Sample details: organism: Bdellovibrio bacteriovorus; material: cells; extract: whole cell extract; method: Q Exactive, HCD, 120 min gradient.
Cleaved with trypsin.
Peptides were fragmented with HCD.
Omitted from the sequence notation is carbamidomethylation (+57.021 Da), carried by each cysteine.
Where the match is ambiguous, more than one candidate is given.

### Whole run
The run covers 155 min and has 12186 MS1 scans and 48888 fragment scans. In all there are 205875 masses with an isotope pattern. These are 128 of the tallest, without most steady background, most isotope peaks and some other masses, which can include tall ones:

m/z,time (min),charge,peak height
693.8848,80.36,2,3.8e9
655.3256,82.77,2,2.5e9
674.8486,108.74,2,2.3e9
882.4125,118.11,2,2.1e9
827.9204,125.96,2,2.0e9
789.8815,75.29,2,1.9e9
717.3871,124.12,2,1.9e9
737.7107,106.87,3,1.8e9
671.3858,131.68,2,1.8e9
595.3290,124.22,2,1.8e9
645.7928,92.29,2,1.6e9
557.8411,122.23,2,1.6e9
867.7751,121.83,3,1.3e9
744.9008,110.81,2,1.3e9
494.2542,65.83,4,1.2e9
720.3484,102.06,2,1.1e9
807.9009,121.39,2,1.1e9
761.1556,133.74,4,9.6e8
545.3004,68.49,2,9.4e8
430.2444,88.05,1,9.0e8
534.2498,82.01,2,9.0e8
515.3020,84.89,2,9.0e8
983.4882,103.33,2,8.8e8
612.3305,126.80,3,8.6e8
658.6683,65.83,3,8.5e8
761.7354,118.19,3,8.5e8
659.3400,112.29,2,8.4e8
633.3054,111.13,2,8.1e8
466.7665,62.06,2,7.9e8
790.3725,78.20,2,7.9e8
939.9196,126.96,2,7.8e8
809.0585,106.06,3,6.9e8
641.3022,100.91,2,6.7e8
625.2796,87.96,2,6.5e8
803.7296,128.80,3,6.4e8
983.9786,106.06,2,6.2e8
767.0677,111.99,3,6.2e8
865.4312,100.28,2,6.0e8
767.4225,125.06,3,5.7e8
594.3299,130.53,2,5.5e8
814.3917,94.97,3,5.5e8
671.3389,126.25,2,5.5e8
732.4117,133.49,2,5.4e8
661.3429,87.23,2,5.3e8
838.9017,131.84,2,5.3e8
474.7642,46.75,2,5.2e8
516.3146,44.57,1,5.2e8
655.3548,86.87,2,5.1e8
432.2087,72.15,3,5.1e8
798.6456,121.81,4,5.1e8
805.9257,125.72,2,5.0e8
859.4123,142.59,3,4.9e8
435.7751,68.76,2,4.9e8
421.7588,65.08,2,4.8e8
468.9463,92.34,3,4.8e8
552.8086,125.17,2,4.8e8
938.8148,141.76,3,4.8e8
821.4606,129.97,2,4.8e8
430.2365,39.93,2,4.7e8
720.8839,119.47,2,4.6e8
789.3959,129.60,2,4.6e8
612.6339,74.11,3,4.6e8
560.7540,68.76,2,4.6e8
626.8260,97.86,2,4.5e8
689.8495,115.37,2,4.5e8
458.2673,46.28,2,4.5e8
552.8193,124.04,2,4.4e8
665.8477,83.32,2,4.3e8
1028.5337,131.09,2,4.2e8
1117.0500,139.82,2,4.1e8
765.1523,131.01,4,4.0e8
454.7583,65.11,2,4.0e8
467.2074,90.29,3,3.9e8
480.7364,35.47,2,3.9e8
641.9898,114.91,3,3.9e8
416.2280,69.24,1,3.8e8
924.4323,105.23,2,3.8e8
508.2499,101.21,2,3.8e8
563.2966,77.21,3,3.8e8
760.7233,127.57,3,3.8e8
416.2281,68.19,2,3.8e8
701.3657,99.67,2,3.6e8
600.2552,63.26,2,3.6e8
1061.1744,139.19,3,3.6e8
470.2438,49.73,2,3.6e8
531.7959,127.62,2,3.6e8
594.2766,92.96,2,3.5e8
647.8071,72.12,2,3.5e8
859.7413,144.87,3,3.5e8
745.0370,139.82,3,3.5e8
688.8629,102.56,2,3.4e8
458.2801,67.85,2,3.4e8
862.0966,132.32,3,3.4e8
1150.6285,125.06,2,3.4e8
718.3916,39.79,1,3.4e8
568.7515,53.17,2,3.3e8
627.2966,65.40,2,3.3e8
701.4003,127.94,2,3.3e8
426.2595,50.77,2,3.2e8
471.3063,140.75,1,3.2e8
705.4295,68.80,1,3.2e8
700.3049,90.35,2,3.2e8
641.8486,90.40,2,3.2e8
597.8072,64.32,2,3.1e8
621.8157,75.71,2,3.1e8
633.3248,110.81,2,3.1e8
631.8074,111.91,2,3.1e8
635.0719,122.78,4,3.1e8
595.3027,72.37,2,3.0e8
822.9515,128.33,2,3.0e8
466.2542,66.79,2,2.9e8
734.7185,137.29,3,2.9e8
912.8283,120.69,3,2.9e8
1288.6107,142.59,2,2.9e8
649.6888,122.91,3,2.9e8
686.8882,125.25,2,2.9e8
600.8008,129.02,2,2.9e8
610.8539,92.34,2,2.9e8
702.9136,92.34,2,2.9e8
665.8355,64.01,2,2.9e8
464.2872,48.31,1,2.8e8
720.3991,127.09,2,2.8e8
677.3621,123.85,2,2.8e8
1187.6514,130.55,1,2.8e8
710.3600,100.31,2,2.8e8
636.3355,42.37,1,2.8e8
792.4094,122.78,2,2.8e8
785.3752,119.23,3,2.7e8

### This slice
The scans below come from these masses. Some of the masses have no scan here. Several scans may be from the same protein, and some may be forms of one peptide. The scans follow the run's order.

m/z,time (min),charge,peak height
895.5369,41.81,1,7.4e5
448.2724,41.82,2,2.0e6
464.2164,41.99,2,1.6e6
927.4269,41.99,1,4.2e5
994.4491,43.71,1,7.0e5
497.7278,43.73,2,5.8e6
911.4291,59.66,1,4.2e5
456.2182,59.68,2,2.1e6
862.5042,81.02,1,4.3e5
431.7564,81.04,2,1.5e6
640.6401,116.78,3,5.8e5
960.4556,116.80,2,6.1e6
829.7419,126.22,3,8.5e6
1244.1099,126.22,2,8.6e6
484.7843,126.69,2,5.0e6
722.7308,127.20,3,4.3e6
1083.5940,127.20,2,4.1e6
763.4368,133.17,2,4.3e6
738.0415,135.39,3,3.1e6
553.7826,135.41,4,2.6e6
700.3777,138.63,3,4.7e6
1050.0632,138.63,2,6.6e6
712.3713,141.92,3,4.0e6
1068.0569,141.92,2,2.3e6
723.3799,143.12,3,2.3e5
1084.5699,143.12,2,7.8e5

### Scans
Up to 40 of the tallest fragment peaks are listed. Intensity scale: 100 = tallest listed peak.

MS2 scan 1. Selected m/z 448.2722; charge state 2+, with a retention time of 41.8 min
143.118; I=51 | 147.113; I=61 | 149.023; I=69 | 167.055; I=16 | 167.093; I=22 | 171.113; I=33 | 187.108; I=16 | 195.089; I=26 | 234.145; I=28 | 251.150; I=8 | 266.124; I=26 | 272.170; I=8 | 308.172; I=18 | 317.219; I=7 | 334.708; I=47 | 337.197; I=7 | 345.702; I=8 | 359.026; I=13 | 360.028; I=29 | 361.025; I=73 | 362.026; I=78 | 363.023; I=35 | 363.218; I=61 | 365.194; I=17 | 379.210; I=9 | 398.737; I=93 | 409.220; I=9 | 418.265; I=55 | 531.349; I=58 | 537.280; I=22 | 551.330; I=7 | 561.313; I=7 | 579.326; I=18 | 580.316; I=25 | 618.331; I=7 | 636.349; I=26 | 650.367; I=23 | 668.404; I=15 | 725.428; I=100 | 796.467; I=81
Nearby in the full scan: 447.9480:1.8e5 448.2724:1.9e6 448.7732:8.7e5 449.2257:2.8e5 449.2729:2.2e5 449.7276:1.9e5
Fragment assignments: 147.113 (y1) | 317.219 (y3) | 418.265 (y4) | 531.349 (y5) | 668.404 (y6) | 334.708 (y6^2) | 725.428 (y7) | 363.218 (y7^2) | 796.467 (y8) | 398.737 (y8^2) | 171.113 (b2) | 365.194 (b4) | 579.326 (b6) | 636.349 (b7) | 561.313 (b6-18) | 618.331 (b7-18) | 143.118 (a2) | 337.197 (a4) | 551.330 (a6) | 167.093 (int(GH-28)) | 195.089 (int(GH)) | 251.150 (int(HL)) | 266.124 (int(AGH)) | 308.172 (int(GHL)) | 379.210 (int(AGHL)) | 409.220 (int(GHLT))
Sequence: VAGHLTGIK
Certainty: confident, 99%

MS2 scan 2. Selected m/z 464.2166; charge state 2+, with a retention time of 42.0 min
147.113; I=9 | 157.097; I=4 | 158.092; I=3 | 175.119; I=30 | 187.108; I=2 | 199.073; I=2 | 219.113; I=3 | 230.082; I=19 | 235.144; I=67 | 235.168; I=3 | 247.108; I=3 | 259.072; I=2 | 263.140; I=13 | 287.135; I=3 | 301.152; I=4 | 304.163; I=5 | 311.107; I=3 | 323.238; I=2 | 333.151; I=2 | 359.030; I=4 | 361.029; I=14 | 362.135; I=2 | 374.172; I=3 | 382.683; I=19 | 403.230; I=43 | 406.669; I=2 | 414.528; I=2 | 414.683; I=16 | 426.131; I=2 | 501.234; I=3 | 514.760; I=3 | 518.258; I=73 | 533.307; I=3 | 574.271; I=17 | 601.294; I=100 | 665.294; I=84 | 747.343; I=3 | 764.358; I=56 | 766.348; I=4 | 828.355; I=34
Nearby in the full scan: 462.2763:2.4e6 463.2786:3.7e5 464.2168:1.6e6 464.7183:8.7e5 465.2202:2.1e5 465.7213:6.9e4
Fragment assignments: 175.119 (y1) | 304.163 (y2) | 403.230 (y3) | 518.258 (y4) | 665.294 (y5) | 333.151 (y5^2) | 828.355 (y6) | 414.683 (y6^2) | 263.140 (b2) | 158.092 (y1-17) | 287.135 (y2-17) | 501.234 (y4-17) | 601.294 (y5-64) | 301.152 (y5-64^2) | 764.358 (y6-64) | 382.683 (y6-64^2) | 235.144 (a2) | 311.107 (int(YM[Oxidation])) | 426.131 (int(YM[Oxidation]D))
Sequence: VYM[Oxidation]DVER
Certainty: confident, 99%

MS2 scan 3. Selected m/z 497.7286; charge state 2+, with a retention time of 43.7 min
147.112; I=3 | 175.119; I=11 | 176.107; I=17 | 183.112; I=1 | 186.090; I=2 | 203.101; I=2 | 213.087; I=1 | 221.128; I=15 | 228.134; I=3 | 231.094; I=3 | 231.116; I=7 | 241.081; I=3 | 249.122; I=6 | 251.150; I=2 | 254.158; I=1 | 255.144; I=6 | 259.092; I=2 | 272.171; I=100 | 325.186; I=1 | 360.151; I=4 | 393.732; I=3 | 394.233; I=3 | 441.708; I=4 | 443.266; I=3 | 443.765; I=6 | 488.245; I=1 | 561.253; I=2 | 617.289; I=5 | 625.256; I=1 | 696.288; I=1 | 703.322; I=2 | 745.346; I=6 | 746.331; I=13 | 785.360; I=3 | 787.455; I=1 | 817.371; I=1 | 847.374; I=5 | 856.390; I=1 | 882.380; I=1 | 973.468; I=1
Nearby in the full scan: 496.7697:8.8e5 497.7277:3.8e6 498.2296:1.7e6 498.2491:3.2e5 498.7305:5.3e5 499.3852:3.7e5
Fragment assignments: 175.119 (y1) | 272.171 (y2) | 488.245 (y4) | 617.289 (y5) | 746.331 (y6) | 847.374 (y7) | 249.122 (b2) | 254.158 (y2-18) | 255.144 (y2-17) | 231.116 (b2-18) | 360.151 (b3-18) | 221.128 (a2) | 213.087 (int(DP)) | 241.081 (int(EE-18)) | 259.092 (int(EE))
Sequence: FTEETDPR
Certainty: confident, 99%

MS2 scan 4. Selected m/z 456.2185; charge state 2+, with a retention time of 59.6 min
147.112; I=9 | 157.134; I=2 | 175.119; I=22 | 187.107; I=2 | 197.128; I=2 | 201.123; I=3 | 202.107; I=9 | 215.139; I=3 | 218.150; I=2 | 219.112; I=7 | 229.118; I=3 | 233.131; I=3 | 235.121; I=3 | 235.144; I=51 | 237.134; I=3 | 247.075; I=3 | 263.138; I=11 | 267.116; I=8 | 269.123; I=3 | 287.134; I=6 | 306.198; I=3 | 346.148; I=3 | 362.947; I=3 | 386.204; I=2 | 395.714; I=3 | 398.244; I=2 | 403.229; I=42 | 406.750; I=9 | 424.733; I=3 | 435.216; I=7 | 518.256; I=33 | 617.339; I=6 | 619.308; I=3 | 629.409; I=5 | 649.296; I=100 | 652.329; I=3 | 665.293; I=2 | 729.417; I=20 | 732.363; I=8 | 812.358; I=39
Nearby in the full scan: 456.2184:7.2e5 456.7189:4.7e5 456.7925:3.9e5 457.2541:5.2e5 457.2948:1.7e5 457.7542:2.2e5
Relative to scan 2, the neutral mass is about 16.00 Da lighter. Recurring here: that scan's b2, y1, y3 and y4. Moved by the same mass: that scan's y5 to 649.296, y6 to 812.358.
Fragment assignments: 175.119 (y1) | 403.229 (y3) | 518.256 (y4) | 649.296 (y5) | 812.358 (y6) | 263.138 (b2) | 287.134 (y2-17) | 386.204 (y3-17) | 235.144 (a2) | 201.123 (int(VE-28)) | 229.118 (int(VE)) | 247.075 (int(MD))
Sequence: VYMDVER
Certainty: confident, 99%

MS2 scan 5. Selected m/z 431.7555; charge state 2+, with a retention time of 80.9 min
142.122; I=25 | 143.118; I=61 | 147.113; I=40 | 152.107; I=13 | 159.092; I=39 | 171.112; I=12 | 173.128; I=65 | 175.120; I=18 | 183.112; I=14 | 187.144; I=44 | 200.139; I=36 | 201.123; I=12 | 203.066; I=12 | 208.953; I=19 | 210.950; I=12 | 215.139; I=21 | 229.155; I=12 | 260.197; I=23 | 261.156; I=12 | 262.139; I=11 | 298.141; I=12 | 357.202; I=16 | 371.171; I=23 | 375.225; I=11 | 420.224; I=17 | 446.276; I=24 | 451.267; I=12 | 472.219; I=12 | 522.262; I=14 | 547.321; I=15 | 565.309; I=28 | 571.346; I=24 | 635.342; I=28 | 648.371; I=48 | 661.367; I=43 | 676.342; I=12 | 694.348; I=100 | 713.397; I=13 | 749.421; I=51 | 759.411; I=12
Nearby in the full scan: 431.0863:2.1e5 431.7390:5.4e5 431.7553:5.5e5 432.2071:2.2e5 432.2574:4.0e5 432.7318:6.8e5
Fragment assignments: 147.113 (y1) | 260.197 (y2) | 446.276 (y3) | 547.321 (y4) | 648.371 (y5) | 749.421 (y6) | 215.139 (b2) | 187.144 (a2) | 159.092 (immonium W)
Sequence: LTTTWLK
Certainty: confident, 99%

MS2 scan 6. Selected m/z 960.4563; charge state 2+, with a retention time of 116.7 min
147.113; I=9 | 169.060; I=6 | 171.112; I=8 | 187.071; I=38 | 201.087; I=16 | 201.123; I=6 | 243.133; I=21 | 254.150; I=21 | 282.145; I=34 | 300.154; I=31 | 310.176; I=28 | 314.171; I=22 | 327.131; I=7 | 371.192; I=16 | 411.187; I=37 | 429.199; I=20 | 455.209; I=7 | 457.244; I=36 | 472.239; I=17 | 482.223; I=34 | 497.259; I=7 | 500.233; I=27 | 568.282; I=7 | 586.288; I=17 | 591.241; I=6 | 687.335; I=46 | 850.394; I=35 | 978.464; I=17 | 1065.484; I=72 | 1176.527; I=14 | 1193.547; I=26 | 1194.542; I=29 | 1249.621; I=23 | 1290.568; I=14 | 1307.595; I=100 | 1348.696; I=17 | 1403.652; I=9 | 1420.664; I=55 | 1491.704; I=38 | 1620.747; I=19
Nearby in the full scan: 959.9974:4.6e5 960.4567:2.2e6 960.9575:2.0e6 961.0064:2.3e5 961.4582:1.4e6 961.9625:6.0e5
Fragment assignments: 147.113 (y1) | 310.176 (y2) | 457.244 (y3) | 586.288 (y4) | 687.335 (y5) | 850.394 (y6) | 978.464 (y7) | 1065.484 (y8) | 1193.547 (y9) | 1307.595 (y10) | 1420.664 (y11) | 1491.704 (y12) | 1620.747 (y13) | 187.071 (b2) | 300.154 (b3) | 429.199 (b4) | 500.233 (b5) | 568.282 (y4-18) | 1176.527 (y9-17) | 1290.568 (y10-17) | 1403.652 (y11-17) | 169.060 (b2-18) | 282.145 (b3-18) | 411.187 (b4-18) | 482.223 (b5-18) | 472.239 (a5) | 171.112 (int(GL)) | 201.087 (int(EA)) | 243.133 (int(LE)) | 314.171 (int(LEA)) | 371.192 (int(GLEA)) | 1194.542 (y9 isotope)
Sequence: EGLEALNQSQYTEFYK
Certainty: confident, 99%

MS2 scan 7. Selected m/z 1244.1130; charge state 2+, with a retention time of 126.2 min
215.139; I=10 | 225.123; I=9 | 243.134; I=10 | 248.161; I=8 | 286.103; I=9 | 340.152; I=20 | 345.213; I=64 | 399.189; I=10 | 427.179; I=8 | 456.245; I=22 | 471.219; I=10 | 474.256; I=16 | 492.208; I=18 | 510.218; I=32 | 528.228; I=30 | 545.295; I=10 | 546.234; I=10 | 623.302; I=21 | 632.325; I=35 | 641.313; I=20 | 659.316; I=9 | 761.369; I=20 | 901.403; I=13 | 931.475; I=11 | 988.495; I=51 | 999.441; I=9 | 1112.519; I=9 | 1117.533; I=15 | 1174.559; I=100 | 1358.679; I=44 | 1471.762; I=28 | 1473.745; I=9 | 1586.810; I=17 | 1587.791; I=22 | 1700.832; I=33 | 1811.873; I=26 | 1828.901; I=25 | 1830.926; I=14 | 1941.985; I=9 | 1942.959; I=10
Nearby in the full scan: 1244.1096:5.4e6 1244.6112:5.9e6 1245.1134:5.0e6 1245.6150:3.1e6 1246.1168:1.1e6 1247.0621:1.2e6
Fragment assignments: 248.161 (y2) | 345.213 (y3) | 474.256 (y4) | 545.295 (y5) | 632.325 (y6) | 761.369 (y7) | 931.475 (y9) | 988.495 (y10) | 1117.533 (y11) | 1174.559 (y12) | 623.302 (y13^2) | 1358.679 (y14) | 1471.762 (y15) | 1700.832 (y17) | 1828.901 (y18) | 1941.985 (y19) | 243.134 (b2) | 546.234 (b5) | 456.245 (y4-18) | 1811.873 (y18-17) | 225.123 (b2-18) | 340.152 (b3-18) | 427.179 (b4-18) | 528.228 (b5-18) | 641.313 (b6-18) | 1112.519 (b10-17) | 215.139 (a2) | 399.189 (int(AEPT)) | 471.219 (int(IQND))
Sequence: ELDSTIQNDLLAGEGGLESAEPTK
Certainty: confident, 99%

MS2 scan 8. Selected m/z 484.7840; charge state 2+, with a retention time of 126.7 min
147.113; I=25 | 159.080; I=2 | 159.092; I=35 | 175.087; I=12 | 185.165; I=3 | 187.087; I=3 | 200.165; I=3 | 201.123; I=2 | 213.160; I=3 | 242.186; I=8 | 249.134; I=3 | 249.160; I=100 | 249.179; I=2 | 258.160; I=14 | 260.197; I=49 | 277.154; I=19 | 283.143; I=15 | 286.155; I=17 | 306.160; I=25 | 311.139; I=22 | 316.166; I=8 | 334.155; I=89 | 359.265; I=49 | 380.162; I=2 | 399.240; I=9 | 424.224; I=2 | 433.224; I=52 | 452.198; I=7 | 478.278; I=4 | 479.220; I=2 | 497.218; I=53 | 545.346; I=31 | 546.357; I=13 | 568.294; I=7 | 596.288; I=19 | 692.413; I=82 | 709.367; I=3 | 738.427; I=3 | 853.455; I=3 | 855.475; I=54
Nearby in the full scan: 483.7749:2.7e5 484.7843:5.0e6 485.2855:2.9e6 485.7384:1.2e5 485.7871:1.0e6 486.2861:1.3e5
Fragment assignments: 147.113 (y1) | 260.197 (y2) | 359.265 (y3) | 545.346 (y4) | 692.413 (y5) | 855.475 (y6) | 277.154 (b2) | 424.224 (b3) | 709.367 (b5) | 242.186 (y2-18) | 249.160 (a2) | 185.165 (int(VL-28)) | 213.160 (int(VL)) | 258.160 (int(WV-28)) | 283.143 (int(YF-28)) | 286.155 (int(WV)) | 306.160 (int(FW-28)) | 311.139 (int(YF)) | 334.155 (int(FW)) | 399.240 (int(WVL)) | 433.224 (int(FWV)) | 497.218 (int(YFW)) | 596.288 (int(YFWV)) | 159.092 (immonium W)
Sequence: IYFWVLK
Certainty: confident, 99%

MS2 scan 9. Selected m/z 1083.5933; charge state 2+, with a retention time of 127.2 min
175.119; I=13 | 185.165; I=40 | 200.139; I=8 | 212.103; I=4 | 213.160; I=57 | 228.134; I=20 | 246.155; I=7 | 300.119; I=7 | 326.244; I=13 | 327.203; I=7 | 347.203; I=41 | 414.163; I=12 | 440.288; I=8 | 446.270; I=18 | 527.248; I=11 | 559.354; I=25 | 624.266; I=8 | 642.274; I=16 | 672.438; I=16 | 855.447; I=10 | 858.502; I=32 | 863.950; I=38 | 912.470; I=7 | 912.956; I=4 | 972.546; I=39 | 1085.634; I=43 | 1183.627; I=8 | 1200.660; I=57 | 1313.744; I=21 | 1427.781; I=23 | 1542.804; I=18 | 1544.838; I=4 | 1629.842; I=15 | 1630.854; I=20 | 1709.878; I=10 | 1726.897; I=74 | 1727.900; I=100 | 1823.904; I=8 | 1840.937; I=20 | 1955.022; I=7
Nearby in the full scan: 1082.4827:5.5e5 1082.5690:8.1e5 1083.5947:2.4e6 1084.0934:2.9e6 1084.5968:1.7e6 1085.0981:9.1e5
Fragment assignments: 175.119 (y1) | 246.155 (y2) | 347.203 (y3) | 446.270 (y4) | 559.354 (y5) | 672.438 (y6) | 858.502 (y8) | 972.546 (y9) | 1085.634 (y10) | 1200.660 (y11) | 1313.744 (y12) | 1427.781 (y13) | 1542.804 (y14) | 1629.842 (y15) | 1726.897 (y16) | 863.950 (y16^2) | 1840.937 (y17) | 213.160 (b2) | 326.244 (b3) | 440.288 (b4) | 1183.627 (y11-17) | 1709.878 (y16-17) | 855.447 (y16-17^2) | 1823.904 (y17-17) | 912.470 (y17-17^2) | 185.165 (a2) | 200.139 (int(IN-28)) | 212.103 (int(NP)) | 228.134 (int(IN)) | 300.119 (int(PSD)) | 414.163 (int(NPSD)) | 527.248 (int(PSDNL)) | 642.274 (int(PSDNLD)) | 1630.854 (y15 isotope) | 1727.900 (y16 isotope)
Sequence: VIINPSDNLDLNGEILVTAR
Certainty: confident, 99%

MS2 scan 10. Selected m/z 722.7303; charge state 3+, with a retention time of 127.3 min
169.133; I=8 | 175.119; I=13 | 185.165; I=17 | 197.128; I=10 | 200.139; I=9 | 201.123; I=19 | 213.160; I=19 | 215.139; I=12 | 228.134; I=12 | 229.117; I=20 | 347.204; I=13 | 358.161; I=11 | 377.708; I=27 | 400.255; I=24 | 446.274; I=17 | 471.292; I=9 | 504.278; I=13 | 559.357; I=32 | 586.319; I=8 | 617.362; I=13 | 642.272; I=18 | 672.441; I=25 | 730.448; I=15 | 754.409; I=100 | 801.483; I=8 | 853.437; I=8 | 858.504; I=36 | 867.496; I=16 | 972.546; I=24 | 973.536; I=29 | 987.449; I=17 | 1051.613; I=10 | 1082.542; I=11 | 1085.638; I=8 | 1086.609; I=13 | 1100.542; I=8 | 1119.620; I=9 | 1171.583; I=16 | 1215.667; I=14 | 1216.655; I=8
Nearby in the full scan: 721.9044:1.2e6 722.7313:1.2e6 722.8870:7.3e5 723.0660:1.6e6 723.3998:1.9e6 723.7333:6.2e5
Same neutral mass as scan 9, at another charge and at about the same time. Shared peaks include scan 9's y1, y3, y4, y5, y6, y8, y9 and y10.
Fragment assignments: 175.119 (y1) | 347.204 (y3) | 446.274 (y4) | 559.357 (y5) | 672.441 (y6) | 801.483 (y7) | 858.504 (y8) | 972.546 (y9) | 1085.638 (y10) | 213.160 (b2) | 853.437 (b8) | 185.165 (a2) | 642.272 (int(PSDNLD))
Sequence: VIINPSDNLDLNGEILVTAR
Certainty: confident, 99%

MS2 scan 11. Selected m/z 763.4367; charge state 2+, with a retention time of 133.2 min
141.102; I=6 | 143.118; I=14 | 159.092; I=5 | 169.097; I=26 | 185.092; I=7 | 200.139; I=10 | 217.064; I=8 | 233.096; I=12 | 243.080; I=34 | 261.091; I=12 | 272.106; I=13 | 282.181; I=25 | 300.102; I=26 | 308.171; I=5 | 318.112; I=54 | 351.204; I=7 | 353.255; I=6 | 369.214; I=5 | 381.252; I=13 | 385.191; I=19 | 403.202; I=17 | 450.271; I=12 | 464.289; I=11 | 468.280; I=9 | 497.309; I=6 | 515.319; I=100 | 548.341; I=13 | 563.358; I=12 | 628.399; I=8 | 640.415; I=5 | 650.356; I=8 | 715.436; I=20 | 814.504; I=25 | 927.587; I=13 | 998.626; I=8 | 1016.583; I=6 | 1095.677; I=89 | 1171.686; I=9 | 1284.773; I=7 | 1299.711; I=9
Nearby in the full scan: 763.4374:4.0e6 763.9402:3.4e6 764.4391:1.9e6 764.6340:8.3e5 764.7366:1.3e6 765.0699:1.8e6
Fragment assignments: 515.319 (y5) | 628.399 (y6) | 715.436 (y7) | 814.504 (y8) | 927.587 (y9) | 998.626 (y10) | 1095.677 (y11) | 548.341 (y11^2) | 261.091 (b2) | 318.112 (b3) | 497.309 (y5-18) | 243.080 (b2-18) | 300.102 (b3-18) | 233.096 (a2) | 141.102 (int(PA-28)) | 169.097 (int(PA)) | 282.181 (int(IPA)) | 369.214 (int(PGLT)) | 381.252 (int(PAIV)) | 468.280 (int(PAIVS))
Sequence: EMGIPAIVSIPGLTK
Certainty: confident, 99%

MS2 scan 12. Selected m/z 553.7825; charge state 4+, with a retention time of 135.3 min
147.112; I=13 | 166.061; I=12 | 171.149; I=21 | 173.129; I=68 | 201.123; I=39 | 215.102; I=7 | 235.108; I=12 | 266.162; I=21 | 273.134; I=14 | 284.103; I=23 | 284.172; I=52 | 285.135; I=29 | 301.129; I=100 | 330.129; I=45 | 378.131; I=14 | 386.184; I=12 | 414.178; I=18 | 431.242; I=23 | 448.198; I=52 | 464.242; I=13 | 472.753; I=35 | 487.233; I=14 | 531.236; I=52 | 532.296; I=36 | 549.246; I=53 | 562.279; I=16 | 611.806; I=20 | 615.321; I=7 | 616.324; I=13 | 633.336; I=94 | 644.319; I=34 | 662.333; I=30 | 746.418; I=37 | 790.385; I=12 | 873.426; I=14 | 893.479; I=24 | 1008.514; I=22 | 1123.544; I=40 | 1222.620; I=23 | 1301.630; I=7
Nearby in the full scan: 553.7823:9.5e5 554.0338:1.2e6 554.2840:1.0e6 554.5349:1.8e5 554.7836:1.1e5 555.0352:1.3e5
Fragment assignments: 147.112 (y1) | 284.172 (y2) | 431.242 (y3) | 532.296 (y4) | 633.336 (y5) | 746.418 (y6) | 893.479 (y7) | 1008.514 (y8) | 1123.544 (y9) | 562.279 (y9^2) | 1222.620 (y10) | 611.806 (y10^2) | 301.129 (b2) | 448.198 (b3) | 549.246 (b4) | 662.333 (b5) | 790.385 (b6) | 266.162 (y2-18) | 615.321 (y5-18) | 531.236 (b4-18) | 644.319 (b5-18) | 873.426 (b7-18) | 487.233 (b8-17^2) | 1301.630 (b11-18) | 273.134 (a2) | 173.129 (int(TV-28)) | 201.123 (int(TV)) | 215.102 (int(VD)) | 285.135 (int(HF)) | 330.129 (int(VDD)) | 378.131 (int(DDF)) | 386.184 (int(HFT))
Sequence: YHFTIQTVVDDFLTTFHK
Certainty: confident, 99%

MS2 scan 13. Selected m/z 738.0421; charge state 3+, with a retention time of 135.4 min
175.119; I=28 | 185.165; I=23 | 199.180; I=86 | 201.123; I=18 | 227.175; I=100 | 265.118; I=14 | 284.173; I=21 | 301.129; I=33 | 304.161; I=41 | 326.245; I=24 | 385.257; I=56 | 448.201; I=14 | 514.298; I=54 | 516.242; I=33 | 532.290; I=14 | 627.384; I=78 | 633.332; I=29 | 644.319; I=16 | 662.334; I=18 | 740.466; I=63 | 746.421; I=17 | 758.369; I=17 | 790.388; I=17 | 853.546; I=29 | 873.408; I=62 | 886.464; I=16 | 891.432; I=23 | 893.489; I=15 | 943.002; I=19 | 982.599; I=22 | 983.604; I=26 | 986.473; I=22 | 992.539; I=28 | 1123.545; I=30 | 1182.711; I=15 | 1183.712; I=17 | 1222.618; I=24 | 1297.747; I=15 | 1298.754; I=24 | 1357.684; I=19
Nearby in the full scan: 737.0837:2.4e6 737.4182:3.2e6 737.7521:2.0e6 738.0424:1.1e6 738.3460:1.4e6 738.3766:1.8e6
Same neutral mass as scan 12, at another charge and at about the same time. Shared peaks include that scan's b6, y2, y4, y5, y6, y7, y9 and y10.
Fragment assignments: 284.173 (y2) | 532.290 (y4) | 633.332 (y5) | 746.421 (y6) | 893.489 (y7) | 1123.545 (y9) | 1222.618 (y10) | 301.129 (b2) | 448.201 (b3) | 662.334 (b5) | 790.388 (b6) | 891.432 (b7) | 644.319 (b5-18)
Sequence: YHFTIQTVVDDFLTTFHK
Certainty: confident, 99%
Probably co-isolated: ILVIDDDKDSLEILLEPLR (3+, m/z 737.08): 175.119 (y1) | 227.175 (b2) | 326.245 (b3) | 385.257 (y3) | 514.298 (y4) | 627.384 (y5) | 740.466 (y6) | 853.546 (y7) | 982.599 (y8) | 1182.711 (y10) | 1297.747 (y11)

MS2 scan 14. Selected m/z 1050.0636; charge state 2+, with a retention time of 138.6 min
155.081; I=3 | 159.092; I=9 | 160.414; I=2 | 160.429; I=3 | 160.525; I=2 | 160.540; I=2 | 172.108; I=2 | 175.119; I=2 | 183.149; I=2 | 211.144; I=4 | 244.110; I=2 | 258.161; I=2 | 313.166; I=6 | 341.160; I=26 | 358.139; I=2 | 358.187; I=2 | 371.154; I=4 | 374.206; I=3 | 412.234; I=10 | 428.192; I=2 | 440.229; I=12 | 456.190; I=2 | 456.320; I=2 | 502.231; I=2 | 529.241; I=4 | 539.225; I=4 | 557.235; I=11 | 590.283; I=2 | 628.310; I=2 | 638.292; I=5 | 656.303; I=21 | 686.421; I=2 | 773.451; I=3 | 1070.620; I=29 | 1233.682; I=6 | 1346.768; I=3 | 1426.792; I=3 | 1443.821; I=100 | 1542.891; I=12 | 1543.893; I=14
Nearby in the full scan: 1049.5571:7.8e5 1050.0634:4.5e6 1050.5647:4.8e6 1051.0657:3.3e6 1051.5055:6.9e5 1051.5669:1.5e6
Fragment assignments: 175.119 (y1) | 686.421 (y6) | 773.451 (y7) | 1070.620 (y10) | 1233.682 (y11) | 1346.768 (y12) | 1443.821 (y13) | 1542.891 (y14) | 371.154 (b4) | 557.235 (b5) | 656.303 (b6) | 1426.792 (y13-17) | 539.225 (b5-18) | 638.292 (b6-18) | 529.241 (a5) | 628.310 (a6) | 155.081 (int(PG)) | 183.149 (int(PL-28)) | 211.144 (int(PL)) | 244.110 (int(GW)) | 341.160 (int(PGW)) | 374.206 (int(PLY)) | 440.229 (int(PGWV)) | 456.190 (int(DPGW)) | 159.092 (immonium W) | 1543.893 (y14 isotope)
Sequence: TDPGWVPLYPSISGLLVER
Certainty: confident, 99%

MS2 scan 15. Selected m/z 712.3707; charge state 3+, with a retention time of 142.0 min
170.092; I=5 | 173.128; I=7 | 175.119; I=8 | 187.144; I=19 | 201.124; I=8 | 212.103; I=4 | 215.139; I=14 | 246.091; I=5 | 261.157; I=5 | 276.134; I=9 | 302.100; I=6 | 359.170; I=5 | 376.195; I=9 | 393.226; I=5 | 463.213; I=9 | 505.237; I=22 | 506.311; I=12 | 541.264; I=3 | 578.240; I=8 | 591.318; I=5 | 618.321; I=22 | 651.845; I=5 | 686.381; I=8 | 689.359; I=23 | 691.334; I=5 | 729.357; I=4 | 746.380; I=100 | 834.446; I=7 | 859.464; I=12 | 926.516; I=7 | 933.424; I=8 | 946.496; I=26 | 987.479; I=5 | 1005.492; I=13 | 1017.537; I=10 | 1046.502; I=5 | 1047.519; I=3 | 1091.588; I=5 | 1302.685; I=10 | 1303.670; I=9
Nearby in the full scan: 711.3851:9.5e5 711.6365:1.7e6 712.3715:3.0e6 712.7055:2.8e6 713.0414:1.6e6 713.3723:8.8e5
Fragment assignments: 175.119 (y1) | 376.195 (y3) | 505.237 (y4) | 618.321 (y5) | 689.359 (y6) | 746.380 (y7) | 859.464 (y8) | 946.496 (y9) | 1017.537 (y10) | 215.139 (b2) | 591.318 (b5) | 1005.492 (b9) | 359.170 (y3-17) | 729.357 (y7-17) | 686.381 (b6-18) | 987.479 (b9-18) | 187.144 (a2) | 173.128 (int(SL-28)) | 201.124 (int(SL)) | 276.134 (int(FQ)) | 302.100 (int(GED))
Sequence: TIFQTIGEDLASLGALENSR
Certainty: confident, 99%

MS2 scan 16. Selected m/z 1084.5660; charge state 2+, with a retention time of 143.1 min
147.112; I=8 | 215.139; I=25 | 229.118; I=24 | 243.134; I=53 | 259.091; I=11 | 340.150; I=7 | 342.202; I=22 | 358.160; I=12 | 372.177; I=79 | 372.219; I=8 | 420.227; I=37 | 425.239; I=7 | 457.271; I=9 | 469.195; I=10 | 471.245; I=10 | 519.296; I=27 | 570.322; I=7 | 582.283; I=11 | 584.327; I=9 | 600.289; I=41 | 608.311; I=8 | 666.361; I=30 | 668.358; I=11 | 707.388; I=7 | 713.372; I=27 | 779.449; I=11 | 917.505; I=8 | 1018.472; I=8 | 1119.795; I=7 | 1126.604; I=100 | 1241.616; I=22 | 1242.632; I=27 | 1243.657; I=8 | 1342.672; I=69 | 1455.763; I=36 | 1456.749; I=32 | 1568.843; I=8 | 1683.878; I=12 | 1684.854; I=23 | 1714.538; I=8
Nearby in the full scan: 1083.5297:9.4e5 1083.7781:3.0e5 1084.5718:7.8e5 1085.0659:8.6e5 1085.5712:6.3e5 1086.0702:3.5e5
Fragment assignments: 147.112 (y1) | 420.227 (y3) | 519.296 (y4) | 666.361 (y5) | 779.449 (y6) | 1126.604 (y9) | 1241.616 (y10) | 1342.672 (y11) | 1455.763 (y12) | 1568.843 (y13) | 1683.878 (y14) | 243.134 (b2) | 372.177 (b3) | 600.289 (b5) | 713.372 (b6) | 582.283 (b5-18) | 215.139 (a2) | 229.118 (int(ID)) | 259.091 (int(EE)) | 340.150 (int(EID-18)) | 342.202 (int(IDL)) | 358.160 (int(EID)) | 471.245 (int(EIDL)) | 608.311 (int(PSYLF))
Sequence: LEEIDLLTDPSYLFVCLK
Certainty: confident, 99%

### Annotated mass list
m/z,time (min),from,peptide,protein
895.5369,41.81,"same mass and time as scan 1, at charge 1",VAGHLTGIK,ppsA
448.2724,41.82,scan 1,VAGHLTGIK,ppsA
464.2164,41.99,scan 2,VYM[Oxidation]DVER,ppsA
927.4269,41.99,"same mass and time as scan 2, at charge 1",VYM[Oxidation]DVER,ppsA
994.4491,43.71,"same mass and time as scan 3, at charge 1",FTEETDPR,ppsA
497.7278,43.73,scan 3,FTEETDPR,ppsA
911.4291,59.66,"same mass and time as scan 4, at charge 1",VYMDVER,ppsA
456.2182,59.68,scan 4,VYMDVER,ppsA
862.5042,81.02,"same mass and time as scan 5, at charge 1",LTTTWLK,ppsA
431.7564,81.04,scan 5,LTTTWLK,ppsA
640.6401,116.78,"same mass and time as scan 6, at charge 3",EGLEALNQSQYTEFYK,ppsA
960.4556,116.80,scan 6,EGLEALNQSQYTEFYK,ppsA
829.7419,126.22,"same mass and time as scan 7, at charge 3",ELDSTIQNDLLAGEGGLESAEPTK,ppsA
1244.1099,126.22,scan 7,ELDSTIQNDLLAGEGGLESAEPTK,ppsA
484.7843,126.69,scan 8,IYFWVLK,ppsA
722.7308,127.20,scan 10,VIINPSDNLDLNGEILVTAR,ppsA
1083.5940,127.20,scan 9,VIINPSDNLDLNGEILVTAR,ppsA
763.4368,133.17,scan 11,EMGIPAIVSIPGLTK,ppsA
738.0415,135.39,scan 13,YHFTIQTVVDDFLTTFHK,ppsA
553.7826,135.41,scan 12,YHFTIQTVVDDFLTTFHK,ppsA
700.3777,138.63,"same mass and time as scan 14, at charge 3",TDPGWVPLYPSISGLLVER,ppsA
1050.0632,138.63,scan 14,TDPGWVPLYPSISGLLVER,ppsA
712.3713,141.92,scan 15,TIFQTIGEDLASLGALENSR,ppsA
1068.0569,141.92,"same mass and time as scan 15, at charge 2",TIFQTIGEDLASLGALENSR,ppsA
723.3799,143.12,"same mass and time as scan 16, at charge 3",LEEIDLLTDPSYLFVCLK,ppsA
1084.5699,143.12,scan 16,LEEIDLLTDPSYLFVCLK,ppsA

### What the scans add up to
- Scans 1, 2, 3, 4, 5, 6, 7, 8, 9, 10, 11, 12, 13, 14, 15 and 16: 13 peptides of Phosphoenolpyruvate synthase (ppsA, Q6MIK2). These scans cover residues 451-468, 489-495, 521-551, 577-592, 611-628, 655-663, 666-672, 697-716, 753-760, 807-845 and 858-872 of its 894 residues.